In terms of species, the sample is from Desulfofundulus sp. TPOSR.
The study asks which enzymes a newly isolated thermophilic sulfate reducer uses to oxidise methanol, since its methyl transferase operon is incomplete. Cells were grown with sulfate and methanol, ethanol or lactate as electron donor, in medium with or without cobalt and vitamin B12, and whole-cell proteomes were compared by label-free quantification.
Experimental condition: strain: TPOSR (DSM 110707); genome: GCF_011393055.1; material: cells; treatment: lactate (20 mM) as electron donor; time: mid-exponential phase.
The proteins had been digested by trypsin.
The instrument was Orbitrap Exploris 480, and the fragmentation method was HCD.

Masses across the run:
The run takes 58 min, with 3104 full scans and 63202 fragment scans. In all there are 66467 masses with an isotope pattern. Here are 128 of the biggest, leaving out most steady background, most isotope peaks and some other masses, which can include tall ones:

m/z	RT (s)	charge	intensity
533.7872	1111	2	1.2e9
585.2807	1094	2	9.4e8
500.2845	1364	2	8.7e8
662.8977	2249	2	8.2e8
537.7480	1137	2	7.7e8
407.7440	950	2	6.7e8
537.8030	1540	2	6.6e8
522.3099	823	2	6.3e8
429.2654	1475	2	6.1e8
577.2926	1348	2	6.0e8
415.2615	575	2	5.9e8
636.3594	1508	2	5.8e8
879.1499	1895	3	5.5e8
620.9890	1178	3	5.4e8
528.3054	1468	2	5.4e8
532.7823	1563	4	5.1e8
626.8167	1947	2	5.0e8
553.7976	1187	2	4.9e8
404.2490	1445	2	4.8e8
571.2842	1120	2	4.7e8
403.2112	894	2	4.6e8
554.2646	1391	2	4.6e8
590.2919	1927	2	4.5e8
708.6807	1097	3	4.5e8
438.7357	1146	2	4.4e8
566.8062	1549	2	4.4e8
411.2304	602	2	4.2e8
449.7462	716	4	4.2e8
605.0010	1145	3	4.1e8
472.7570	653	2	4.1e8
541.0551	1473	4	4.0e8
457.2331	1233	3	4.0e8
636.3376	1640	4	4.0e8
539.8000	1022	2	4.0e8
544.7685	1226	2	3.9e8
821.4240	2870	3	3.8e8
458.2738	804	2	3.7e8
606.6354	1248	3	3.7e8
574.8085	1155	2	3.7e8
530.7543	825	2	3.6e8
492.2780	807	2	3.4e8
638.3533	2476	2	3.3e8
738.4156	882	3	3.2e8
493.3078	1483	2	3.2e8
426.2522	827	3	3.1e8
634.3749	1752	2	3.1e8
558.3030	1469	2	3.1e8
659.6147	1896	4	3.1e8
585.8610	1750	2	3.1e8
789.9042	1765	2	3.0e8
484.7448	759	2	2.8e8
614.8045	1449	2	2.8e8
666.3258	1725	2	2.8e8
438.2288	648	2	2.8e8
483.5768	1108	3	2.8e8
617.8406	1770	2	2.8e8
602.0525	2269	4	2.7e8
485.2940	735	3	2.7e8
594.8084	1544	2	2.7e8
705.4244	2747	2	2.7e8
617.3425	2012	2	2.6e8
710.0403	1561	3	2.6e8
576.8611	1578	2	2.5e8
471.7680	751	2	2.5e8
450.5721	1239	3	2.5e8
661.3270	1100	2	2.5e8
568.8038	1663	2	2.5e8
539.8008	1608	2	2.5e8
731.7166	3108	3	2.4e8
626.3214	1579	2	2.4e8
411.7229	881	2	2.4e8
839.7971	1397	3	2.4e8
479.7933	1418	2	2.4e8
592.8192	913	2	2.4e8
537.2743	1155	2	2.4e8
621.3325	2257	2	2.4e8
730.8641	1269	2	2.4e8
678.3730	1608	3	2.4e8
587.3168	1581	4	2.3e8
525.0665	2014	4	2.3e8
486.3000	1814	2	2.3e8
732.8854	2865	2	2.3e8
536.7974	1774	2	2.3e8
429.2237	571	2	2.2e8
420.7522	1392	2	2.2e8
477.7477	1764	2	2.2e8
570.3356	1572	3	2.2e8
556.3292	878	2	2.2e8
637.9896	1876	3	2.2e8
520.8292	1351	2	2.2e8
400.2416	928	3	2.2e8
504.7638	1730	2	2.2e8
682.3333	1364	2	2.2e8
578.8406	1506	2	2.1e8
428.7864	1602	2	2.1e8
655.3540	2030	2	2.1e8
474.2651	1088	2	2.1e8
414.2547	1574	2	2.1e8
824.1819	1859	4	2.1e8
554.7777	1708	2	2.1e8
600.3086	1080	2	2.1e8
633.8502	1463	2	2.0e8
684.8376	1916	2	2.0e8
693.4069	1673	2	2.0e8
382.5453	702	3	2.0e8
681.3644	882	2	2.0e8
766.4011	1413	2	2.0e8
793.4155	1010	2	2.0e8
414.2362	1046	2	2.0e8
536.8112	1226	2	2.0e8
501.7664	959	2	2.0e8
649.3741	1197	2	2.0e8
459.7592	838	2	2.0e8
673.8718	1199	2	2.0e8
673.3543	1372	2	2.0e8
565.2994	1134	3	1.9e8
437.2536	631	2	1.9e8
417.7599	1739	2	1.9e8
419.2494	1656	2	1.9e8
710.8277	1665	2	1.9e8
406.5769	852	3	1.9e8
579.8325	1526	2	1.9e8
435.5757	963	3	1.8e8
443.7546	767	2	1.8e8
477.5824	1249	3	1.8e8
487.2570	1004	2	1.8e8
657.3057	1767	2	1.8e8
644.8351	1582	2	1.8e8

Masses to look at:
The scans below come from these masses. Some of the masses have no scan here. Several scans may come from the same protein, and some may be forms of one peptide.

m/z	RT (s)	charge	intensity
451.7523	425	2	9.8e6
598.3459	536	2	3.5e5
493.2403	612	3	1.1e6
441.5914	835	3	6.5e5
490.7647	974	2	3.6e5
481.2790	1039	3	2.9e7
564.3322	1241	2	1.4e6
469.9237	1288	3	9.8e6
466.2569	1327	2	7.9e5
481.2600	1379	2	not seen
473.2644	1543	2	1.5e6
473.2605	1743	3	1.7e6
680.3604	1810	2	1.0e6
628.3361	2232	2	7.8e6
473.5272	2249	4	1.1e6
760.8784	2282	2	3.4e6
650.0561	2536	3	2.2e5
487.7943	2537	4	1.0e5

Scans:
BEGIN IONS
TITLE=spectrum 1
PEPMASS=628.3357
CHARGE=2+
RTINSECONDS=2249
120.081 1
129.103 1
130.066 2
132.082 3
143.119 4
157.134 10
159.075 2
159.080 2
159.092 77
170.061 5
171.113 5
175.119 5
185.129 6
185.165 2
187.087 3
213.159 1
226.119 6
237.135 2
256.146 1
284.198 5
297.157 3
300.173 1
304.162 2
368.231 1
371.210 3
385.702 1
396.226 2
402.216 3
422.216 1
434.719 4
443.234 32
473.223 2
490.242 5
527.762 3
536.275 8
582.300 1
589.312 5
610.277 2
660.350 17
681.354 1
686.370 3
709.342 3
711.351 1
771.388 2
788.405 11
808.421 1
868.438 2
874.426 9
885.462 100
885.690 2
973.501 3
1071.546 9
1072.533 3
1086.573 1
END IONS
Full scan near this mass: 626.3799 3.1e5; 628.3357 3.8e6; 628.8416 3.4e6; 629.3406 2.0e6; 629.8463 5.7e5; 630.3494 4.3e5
First choice: ALWPQAVWER
Chance of being right: 0.99
Matched peaks: {"y1 +R": 175.119, "y2 +E": 304.162, "y3 +W": 490.242, "y4 +V": 589.312, "y5 +A": 660.350, "y6 +Q": 788.405, "y7 +P": 885.462, "y7^2": 443.234, "y8 +W": 1071.546, "y8^2": 536.275, "b2 +AL": 185.129, "b3 +W": 371.210, "y6-17": 771.388, "y6-18^2": 385.702, "y7-17": 868.438, "y7-17^2": 434.719, "y8-17^2": 527.762, "a2": 157.134, "AV-28 internal": 143.119, "AV internal": 171.113, "PQ internal": 226.119, "PQA internal": 297.157, "LW internal": 300.173, "PQAV internal": 396.226, "PQAVWE internal": 711.351, "imm W": 159.092}

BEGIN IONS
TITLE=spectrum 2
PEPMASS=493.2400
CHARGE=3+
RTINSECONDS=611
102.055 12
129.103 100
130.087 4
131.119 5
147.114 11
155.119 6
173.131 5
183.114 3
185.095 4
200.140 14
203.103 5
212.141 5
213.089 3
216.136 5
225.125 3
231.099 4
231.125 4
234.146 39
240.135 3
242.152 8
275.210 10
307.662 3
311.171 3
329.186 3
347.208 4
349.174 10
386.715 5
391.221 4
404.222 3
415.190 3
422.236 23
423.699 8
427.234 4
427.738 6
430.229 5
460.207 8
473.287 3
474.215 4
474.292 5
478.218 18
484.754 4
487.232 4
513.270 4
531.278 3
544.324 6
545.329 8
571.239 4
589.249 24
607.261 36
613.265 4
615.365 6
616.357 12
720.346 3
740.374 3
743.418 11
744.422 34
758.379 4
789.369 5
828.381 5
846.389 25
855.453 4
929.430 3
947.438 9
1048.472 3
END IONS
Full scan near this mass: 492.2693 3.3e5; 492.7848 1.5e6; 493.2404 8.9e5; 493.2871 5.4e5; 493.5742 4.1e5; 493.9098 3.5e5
First choice: no confident match

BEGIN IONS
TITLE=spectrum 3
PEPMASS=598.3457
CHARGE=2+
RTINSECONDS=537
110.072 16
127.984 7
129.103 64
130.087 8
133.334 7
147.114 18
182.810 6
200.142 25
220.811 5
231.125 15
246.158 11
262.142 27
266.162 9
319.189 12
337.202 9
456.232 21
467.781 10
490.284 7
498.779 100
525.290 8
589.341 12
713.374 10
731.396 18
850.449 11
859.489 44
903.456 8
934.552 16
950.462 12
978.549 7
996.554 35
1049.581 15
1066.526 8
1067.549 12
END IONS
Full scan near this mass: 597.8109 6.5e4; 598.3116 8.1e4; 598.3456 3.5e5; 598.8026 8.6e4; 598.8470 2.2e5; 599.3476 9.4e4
First choice: AKHKENLLDK
Chance of being right: 0.99
Matched peaks: {"y1 +K": 147.114, "y2 +D": 262.142, "y6": 731.396, "y7 +K": 859.489, "y8 +H": 996.554, "y8^2": 498.779, "b2 +AK": 200.142, "b3 +H": 337.202, "b8": 934.552, "b8^2": 467.781, "b9 +D": 1049.581, "b9^2": 525.290, "y1-18": 129.103, "y1-17": 130.087, "y6-18": 713.374, "y8-18": 978.549, "b3-18": 319.189, "precursor-18^2": 589.341, "KH internal": 266.162, "imm H": 110.072}

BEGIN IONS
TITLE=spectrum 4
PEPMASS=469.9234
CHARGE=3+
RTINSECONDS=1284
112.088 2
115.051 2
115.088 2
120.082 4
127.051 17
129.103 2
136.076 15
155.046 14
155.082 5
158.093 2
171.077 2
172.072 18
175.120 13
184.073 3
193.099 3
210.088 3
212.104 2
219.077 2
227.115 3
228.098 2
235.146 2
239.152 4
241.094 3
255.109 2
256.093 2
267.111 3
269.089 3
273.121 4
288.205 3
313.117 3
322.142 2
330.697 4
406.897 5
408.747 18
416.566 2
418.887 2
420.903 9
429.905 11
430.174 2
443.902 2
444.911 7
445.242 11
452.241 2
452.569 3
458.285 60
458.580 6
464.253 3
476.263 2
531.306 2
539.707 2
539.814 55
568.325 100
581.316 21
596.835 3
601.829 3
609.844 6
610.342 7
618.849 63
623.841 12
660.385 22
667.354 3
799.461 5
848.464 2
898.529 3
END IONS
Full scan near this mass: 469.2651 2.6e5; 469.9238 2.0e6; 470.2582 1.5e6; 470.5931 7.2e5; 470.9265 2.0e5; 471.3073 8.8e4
First choice: GNTGYVRPQFIR
Chance of being right: 0.99
Matched peaks: {"y1 +R": 175.120, "y2 +I": 288.205, "y5 +PQF": 660.385, "y5^2": 330.697, "y6^2 +R": 408.747, "y7^2 +V": 458.285, "y8^2 +Y": 539.814, "y9^2 +G": 568.325, "y10^2 +T": 618.849, "b2 +GN": 172.072, "b3 +T": 273.121, "y1-17": 158.093, "y6-17": 799.461, "y7-17": 898.529, "y10-18^2": 609.844, "y10-17^2": 610.342, "y11-17^2": 667.354, "b2-17": 155.046, "b3-18": 255.109, "b3-17": 256.093, "b4-17": 313.117, "TGY internal": 322.142, "GYVR internal": 476.263, "imm R-17": 112.088, "imm F": 120.082, "imm Y": 136.076}

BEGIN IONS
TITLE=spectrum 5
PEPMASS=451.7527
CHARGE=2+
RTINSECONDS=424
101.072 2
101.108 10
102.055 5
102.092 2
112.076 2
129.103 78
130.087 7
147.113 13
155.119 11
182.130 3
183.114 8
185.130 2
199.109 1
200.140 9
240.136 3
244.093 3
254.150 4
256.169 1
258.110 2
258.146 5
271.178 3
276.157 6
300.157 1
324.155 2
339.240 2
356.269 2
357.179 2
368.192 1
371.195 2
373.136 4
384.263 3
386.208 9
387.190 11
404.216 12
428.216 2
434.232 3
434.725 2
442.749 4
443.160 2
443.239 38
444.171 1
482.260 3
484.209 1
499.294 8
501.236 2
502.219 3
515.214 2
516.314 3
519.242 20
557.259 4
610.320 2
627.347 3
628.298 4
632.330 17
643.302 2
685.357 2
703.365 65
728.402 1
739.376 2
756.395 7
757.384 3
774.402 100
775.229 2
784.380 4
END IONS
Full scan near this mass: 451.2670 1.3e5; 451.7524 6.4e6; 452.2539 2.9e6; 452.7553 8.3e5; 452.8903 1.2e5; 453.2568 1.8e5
First choice: KAAIDQEK
Chance of being right: 0.99
Matched peaks: {"y1 +K": 147.113, "y2 +E": 276.157, "y3 +Q": 404.216, "y4 +D": 519.242, "y5 +I": 632.330, "y6 +A": 703.365, "y7 +A": 774.402, "b2 +KA": 200.140, "b3 +A": 271.178, "b4 +I": 384.263, "b5 +D": 499.294, "b6 +Q": 627.347, "b7 +E": 756.395, "y1-18": 129.103, "y1-17": 130.087, "y2-18": 258.146, "y3-18": 386.208, "y3-17": 387.190, "y4-18": 501.236, "y4-17": 502.219, "y6-18": 685.357, "y7-17": 757.384, "b2-18": 182.130, "b2-17": 183.114, "b3-17": 254.150, "b5-17": 482.260, "b6-17": 610.320, "a1": 101.108, "a4": 356.269, "a7": 728.402, "precursor-18^2": 442.749, "precursor-17^2": 443.239, "AI internal": 185.130, "DQ internal": 244.093, "QE internal": 258.110, "AID internal": 300.157, "IDQ internal": 357.179, "AAID internal": 371.195, "DQE internal": 373.136, "AIDQ internal": 428.216, "imm Q": 101.072, "imm E": 102.055}

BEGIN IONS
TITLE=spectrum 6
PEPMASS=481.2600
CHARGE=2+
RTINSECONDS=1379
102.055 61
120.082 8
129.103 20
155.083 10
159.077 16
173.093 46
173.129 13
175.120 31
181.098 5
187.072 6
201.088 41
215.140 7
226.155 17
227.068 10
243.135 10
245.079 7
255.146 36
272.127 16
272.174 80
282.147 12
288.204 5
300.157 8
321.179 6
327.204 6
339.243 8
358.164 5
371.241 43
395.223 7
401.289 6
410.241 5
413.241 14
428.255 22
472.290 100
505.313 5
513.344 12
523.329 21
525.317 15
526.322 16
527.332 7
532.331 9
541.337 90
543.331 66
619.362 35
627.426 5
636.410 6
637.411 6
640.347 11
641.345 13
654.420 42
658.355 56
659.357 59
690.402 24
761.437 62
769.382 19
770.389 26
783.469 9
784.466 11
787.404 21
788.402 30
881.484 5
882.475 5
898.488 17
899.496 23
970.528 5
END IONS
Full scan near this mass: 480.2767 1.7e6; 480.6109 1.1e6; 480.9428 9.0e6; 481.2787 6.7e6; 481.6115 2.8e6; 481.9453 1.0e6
First choice: AEAAAM(+15.99)LLR
Chance of being right: 0.90
Matched peaks: {"y1 +R": 175.120, "y2 +L": 288.204, "y3 +L": 401.289, "y5 +AM(+15.99)": 619.362, "y6 +A": 690.402, "y7 +A": 761.437, "b2 +AE": 201.088, "b3 +A": 272.127, "b8": 787.404, "a2": 173.093, "imm E": 102.055}
Probably mixed in: KPTTILEDATVPR (3+, m/z 480.94): b2 226.155, y2 272.174, b3 327.204, y3 371.241, b4 428.255, y4 472.290, b5 541.337, y5 543.331, b6 654.420, y6 658.355, b7 783.469, b8 898.488

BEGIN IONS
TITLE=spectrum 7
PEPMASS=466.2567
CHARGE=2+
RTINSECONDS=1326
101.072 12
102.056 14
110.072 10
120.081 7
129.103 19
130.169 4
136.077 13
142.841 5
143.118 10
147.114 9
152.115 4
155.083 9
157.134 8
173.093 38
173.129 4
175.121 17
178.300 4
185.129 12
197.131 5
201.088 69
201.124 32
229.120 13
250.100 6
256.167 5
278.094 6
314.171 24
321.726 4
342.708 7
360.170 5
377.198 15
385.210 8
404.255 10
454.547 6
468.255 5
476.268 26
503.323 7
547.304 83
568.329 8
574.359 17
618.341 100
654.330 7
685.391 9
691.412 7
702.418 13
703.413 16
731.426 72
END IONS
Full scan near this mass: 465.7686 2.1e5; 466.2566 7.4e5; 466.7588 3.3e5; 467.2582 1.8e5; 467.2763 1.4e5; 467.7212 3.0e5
First choice: AELAAVMAR
Chance of being right: 0.99
Matched peaks: {"y1 +R": 175.121, "y3 +MA": 377.198, "y4 +V": 476.268, "y5 +A": 547.304, "y6 +A": 618.341, "y7 +L": 731.426, "b2 +AE": 201.088, "b3 +L": 314.171, "b4 +A": 385.210, "y3-17": 360.170, "a2": 173.093, "LA-28 internal": 157.134, "LA internal": 185.129, "LAA internal": 256.167, "imm E": 102.056}

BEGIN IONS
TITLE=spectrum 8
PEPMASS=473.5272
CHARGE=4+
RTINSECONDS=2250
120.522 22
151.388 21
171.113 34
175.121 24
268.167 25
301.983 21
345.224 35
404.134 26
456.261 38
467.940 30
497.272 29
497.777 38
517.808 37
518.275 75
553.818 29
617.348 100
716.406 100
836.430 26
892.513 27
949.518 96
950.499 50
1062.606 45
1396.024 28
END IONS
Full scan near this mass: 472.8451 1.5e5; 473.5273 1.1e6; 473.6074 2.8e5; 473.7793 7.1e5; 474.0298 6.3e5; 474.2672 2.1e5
First choice: IGSALIHADALLVVSHFK
Chance of being right: 0.90
Matched peaks: {"y4": 518.275, "y5 +V": 617.348, "y6 +V": 716.406, "b2 +IG": 171.113, "b10": 949.518, "b11 +L": 1062.606}

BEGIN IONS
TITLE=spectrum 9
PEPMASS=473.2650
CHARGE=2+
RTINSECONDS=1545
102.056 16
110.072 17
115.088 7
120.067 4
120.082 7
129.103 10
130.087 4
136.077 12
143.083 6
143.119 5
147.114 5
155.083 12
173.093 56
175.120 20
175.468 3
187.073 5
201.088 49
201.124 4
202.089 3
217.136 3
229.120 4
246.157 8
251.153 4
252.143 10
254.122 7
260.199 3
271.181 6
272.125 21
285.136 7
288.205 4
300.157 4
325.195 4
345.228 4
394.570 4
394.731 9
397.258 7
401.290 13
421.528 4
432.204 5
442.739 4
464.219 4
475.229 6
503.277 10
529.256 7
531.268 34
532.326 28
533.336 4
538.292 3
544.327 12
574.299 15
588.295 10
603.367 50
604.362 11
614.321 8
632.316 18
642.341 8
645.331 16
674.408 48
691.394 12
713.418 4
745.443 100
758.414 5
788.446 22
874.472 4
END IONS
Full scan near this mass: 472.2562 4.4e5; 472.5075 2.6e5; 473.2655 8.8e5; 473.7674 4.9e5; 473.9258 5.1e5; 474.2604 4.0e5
Compared with scan 6, this peptide measures about 15.99 Da lighter. Recurring here: scan 6's b2, b3, y1, y2 and y3. Moved by the same mass: that scan's y5 to 603.367, y6 to 674.408, y7 to 745.443.
First choice: AEAAAMLLR
Chance of being right: 0.99
Matched peaks: {"y1 +R": 175.120, "y2 +L": 288.205, "y3 +L": 401.290, "y4 +M": 532.326, "y5 +A": 603.367, "y6 +A": 674.408, "y7 +A": 745.443, "b2 +AE": 201.088, "b3 +A": 272.125, "y2-17": 271.181, "a2": 173.093, "AA-28 internal": 115.088, "AA internal": 143.083, "imm E": 102.056, "b2 iso1": 202.089}

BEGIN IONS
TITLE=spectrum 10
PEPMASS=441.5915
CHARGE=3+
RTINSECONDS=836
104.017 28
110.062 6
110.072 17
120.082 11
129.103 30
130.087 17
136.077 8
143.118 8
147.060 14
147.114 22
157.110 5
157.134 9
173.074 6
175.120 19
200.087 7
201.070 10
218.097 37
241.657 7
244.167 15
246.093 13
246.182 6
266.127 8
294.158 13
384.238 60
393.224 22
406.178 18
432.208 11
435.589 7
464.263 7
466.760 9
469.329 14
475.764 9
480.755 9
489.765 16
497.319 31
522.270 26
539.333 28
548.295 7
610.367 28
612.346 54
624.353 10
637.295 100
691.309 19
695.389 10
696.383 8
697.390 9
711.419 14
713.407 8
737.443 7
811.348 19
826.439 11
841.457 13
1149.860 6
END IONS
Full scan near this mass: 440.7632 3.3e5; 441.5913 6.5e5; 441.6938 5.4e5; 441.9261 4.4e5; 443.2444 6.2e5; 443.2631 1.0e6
First choice: RAVGLDTAGHVVK
Chance of being right: 0.99
Matched peaks: {"y1 +K": 147.114, "y2 +V": 246.182, "y4^2 +HV": 241.657, "y5 +G": 539.333, "y6 +A": 610.367, "y7 +T": 711.419, "y8 +D": 826.439, "b4": 384.238, "b5 +L": 497.319, "b6 +D": 612.346, "b7 +T": 713.407, "b9 +AG": 841.457, "b10^2 +H": 489.765, "y1-18": 129.103, "y1-17": 130.087, "b7-18": 695.389, "b7-17": 696.383, "b10-18^2": 480.755, "a5": 469.329, "precursor-18^3": 435.589, "AGH internal": 266.127, "GHV internal": 294.158, "GHVV internal": 393.224, "imm H": 110.072}

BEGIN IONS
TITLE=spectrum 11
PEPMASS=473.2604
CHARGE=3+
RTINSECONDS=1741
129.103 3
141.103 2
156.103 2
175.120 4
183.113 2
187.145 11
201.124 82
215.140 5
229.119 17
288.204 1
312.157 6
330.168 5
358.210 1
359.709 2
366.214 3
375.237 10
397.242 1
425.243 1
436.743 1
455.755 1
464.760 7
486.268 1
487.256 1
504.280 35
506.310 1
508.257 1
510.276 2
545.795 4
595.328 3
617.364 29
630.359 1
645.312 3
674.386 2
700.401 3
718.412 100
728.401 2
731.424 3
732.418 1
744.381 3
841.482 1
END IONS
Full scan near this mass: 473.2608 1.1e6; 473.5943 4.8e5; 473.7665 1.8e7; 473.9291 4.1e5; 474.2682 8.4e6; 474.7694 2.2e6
First choice: DLVAFKVHFGER
Chance of being right: 0.99
Matched peaks: {"y1 +R": 175.120, "y4 +FGE": 508.257, "y5 +H": 645.312, "y6 +V": 744.381, "y7^2 +K": 436.743, "y8^2 +F": 510.276, "y9^2 +A": 545.795, "y10^2 +V": 595.328, "b2 +DL": 229.119, "b6": 674.386, "a2": 201.124}
Probably mixed in: DITLESLR (2+, m/z 473.77): y2 288.204, b3 330.168, y3 375.237, y4 504.280, y5 617.364, y6 718.412

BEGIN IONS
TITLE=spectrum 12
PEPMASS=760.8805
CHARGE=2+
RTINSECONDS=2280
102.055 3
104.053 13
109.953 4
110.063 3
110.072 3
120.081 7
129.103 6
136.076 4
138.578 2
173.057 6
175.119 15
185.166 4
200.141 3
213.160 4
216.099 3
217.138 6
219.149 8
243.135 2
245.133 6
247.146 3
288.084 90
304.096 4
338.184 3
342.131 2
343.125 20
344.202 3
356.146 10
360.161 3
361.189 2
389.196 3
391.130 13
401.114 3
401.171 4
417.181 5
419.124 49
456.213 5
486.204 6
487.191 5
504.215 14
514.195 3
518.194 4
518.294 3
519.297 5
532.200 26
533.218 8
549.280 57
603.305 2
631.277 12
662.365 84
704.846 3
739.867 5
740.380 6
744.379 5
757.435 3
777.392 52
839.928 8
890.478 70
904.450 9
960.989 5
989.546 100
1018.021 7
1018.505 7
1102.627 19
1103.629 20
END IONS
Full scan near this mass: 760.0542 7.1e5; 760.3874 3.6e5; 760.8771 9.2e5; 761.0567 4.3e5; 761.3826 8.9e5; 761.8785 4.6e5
First choice: DGDMIVIDIPNYR
Chance of being right: 0.99
Matched peaks: {"y1 +R": 175.119, "y2 +Y": 338.184, "y4 +PN": 549.280, "y5 +I": 662.365, "y6 +D": 777.392, "y6^2": 389.196, "y7 +I": 890.478, "y8 +V": 989.546, "y9 +I": 1102.627, "b2 +DG": 173.057, "b3 +D": 288.084, "b4 +M": 419.124, "b6 +IV": 631.277, "b4-18": 401.114, "b5-18": 514.195, "a4": 391.130, "IV-28 internal": 185.166, "IV internal": 213.160, "MI-28 internal": 217.138, "MI internal": 245.133, "GDM internal": 304.096, "MIV internal": 344.202, "DMI internal": 360.161, "GDMI internal": 417.181, "imm M": 104.053, "imm Y": 136.076, "y9 iso1": 1103.629}

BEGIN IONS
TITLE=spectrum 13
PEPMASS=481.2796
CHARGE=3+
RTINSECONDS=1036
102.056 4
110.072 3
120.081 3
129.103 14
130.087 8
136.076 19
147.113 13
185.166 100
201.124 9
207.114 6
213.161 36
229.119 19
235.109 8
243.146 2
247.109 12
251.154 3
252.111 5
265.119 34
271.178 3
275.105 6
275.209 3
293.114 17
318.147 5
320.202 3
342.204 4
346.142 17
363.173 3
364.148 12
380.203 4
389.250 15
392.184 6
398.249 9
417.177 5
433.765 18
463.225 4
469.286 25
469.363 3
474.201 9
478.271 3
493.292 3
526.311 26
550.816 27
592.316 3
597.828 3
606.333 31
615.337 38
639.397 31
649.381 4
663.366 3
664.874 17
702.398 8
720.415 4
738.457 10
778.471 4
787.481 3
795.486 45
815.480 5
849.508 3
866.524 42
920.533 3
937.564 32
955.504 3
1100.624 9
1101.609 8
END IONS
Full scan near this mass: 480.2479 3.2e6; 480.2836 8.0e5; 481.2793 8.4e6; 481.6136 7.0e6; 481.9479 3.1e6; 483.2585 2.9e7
First choice: IVEYAAGVLHNKK
Chance of being right: 0.99
Matched peaks: {"y1 +K": 147.113, "y2 +K": 275.209, "y3 +N": 389.250, "y4 +H": 526.311, "y5 +L": 639.397, "y5^2": 320.202, "y6 +V": 738.457, "y7 +G": 795.486, "y7^2": 398.249, "y8 +A": 866.524, "y8^2": 433.765, "y9 +A": 937.564, "y9^2": 469.286, "y10 +Y": 1100.624, "y10^2": 550.816, "y11^2 +E": 615.337, "y12^2 +V": 664.874, "b2 +IV": 213.161, "b3 +E": 342.204, "y1-18": 129.103, "y1-17": 130.087, "y9-17": 920.533, "y11-18^2": 606.333, "a2": 185.166, "VE-28 internal": 201.124, "YA-28 internal": 207.114, "VE internal": 229.119, "YA internal": 235.109, "NK internal": 243.146, "HN internal": 252.111, "EY-28 internal": 265.119, "EY-18 internal": 275.105, "EY internal": 293.114, "HNK internal": 380.203, "VEY internal": 392.184, "LHNK internal": 493.292, "imm E": 102.056, "imm H": 110.072, "imm Y": 136.076}

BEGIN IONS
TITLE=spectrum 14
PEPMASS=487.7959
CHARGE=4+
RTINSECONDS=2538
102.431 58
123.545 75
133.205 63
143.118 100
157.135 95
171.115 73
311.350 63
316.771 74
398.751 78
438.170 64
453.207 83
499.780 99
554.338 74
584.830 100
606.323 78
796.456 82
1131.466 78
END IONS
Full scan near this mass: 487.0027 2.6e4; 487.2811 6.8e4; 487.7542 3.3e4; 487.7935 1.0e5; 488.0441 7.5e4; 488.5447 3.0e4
First choice: AVVLGGGIIGLMAAEALHKK
Chance of being right: 0.90
Matched peaks: {"y7": 796.456, "y9^2 +MA": 499.780, "y11^2 +GL": 584.830, "b2 +AV": 171.115, "b7": 554.338, "a2": 143.118}

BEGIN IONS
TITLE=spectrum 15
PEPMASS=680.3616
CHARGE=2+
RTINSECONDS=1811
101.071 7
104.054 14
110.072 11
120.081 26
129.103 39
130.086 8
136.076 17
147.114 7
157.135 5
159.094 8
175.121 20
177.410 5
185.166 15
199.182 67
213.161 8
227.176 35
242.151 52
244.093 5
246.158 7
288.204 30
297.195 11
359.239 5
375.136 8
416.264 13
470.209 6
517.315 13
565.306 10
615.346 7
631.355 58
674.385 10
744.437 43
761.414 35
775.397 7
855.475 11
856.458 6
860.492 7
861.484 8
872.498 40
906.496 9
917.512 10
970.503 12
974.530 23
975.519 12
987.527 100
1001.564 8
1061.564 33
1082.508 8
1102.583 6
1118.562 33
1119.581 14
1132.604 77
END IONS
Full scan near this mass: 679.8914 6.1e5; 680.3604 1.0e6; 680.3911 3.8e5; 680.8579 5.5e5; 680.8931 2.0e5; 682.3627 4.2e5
First choice: AGLMDQINTGLAR
Chance of being right: 0.99
Matched peaks: {"y1 +R": 175.121, "y2 +A": 246.158, "y3 +L": 359.239, "y4 +G": 416.264, "y5 +T": 517.315, "y6 +N": 631.355, "y7 +I": 744.437, "y8 +Q": 872.498, "y9 +D": 987.527, "y10 +M": 1118.562, "b3 +AGL": 242.151, "y8-17": 855.475, "y9-17": 970.503, "b5-18": 470.209, "a2": 101.071, "DQ internal": 244.093, "MDQ internal": 375.136, "imm M": 104.054}
Probably mixed in: IIASGGVSSLADLR (2+, m/z 679.89): b2 227.176, y2 288.204, y6 674.385, y7 761.414, y8 860.492, y9 917.512, y10 974.530, y11 1061.564, y12 1132.604

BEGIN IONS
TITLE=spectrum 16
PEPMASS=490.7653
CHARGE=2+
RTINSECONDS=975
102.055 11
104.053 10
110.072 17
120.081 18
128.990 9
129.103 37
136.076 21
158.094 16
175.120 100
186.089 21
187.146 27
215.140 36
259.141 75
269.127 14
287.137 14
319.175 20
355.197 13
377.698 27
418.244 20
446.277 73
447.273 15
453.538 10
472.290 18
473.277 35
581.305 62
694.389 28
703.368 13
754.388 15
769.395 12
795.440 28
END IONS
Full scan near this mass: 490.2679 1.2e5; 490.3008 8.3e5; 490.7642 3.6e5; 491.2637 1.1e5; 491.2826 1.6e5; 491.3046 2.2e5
First choice: ANTLYVGSR
Chance of being right: 0.99
Matched peaks: {"y1 +R": 175.120, "y3 +GS": 319.175, "y4 +V": 418.244, "y5 +Y": 581.305, "y6 +L": 694.389, "y7 +T": 795.440, "b2 +AN": 186.089, "b3 +T": 287.137, "b3-18": 269.127, "a2": 158.094, "a3": 259.141, "TL-28 internal": 187.146, "TL internal": 215.140, "imm Y": 136.076}

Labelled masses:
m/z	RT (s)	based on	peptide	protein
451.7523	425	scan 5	KAAIDQEK	Ferredoxin (A0A1M6I7X9)
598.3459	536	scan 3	AKHKENLLDK	Ferredoxin (A0A1M6I7X9)
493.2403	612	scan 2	unlabelled	-
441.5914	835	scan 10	RAVGLDTAGHVVK	Pyridine nucleotide-disulphide oxidoreductase (A0A1M6JL04)
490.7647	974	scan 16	ANTLYVGSR	Ferredoxin (A0A1M6I7X9)
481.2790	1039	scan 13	IVEYAAGVLHNKK	Ferredoxin (A0A1M6I7X9)
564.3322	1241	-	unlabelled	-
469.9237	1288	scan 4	GNTGYVRPQFIR	Ferredoxin (A0A1M6I7X9)
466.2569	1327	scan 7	AELAAVMAR	SLH domain-containing protein (A0A6N7IPE9)
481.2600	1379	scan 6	AEAAAM(+15.99)LLR	SLH domain-containing protein (A0A6N7IPE9)
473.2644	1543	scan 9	AEAAAMLLR	SLH domain-containing protein (A0A6N7IPE9)
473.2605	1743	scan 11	DLVAFKVHFGER	a variant or close relative of Ferredoxin (A0A1M6I7X9)
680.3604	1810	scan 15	AGLMDQINTGLAR	SLH domain-containing protein (A0A6N7IPE9)
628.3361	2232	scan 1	ALWPQAVWER	Ferredoxin (A0A1M6I7X9)
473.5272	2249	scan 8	IGSALIHADALLVVSHFK	Ferredoxin (A0A1M6I7X9)
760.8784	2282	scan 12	DGDMIVIDIPNYR	ilvD
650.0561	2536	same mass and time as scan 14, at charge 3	AVVLGGGIIGLMAAEALHKK	Pyridine nucleotide-disulphide oxidoreductase (A0A1M6JL04)
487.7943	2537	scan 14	AVVLGGGIIGLMAAEALHKK	Pyridine nucleotide-disulphide oxidoreductase (A0A1M6JL04)

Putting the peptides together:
- Scans 1, 3, 4, 5, 8, 11, 13 and 16: 8 peptides of Ferredoxin (SAMN02745219_02238, A0A1M6I7X9, Desulfofundulus thermosubterraneus) or of its close relatives.
- Scans 6, 7, 9 and 15: 3 peptides of SLH domain-containing protein (GFC01_06525, A0A6N7IPE9, Desulfofundulus thermobenzoicus). These scans cover residues 165-177, 461-469 and 525-533 of its 538 residues.
- Scans 10 and 14: 2 peptides of Pyridine nucleotide-disulphide oxidoreductase (SAMN02745219_02637, A0A1M6JL04, Desulfofundulus thermosubterraneus). These scans cover residues 80-92 and 149-168 of its 435 residues.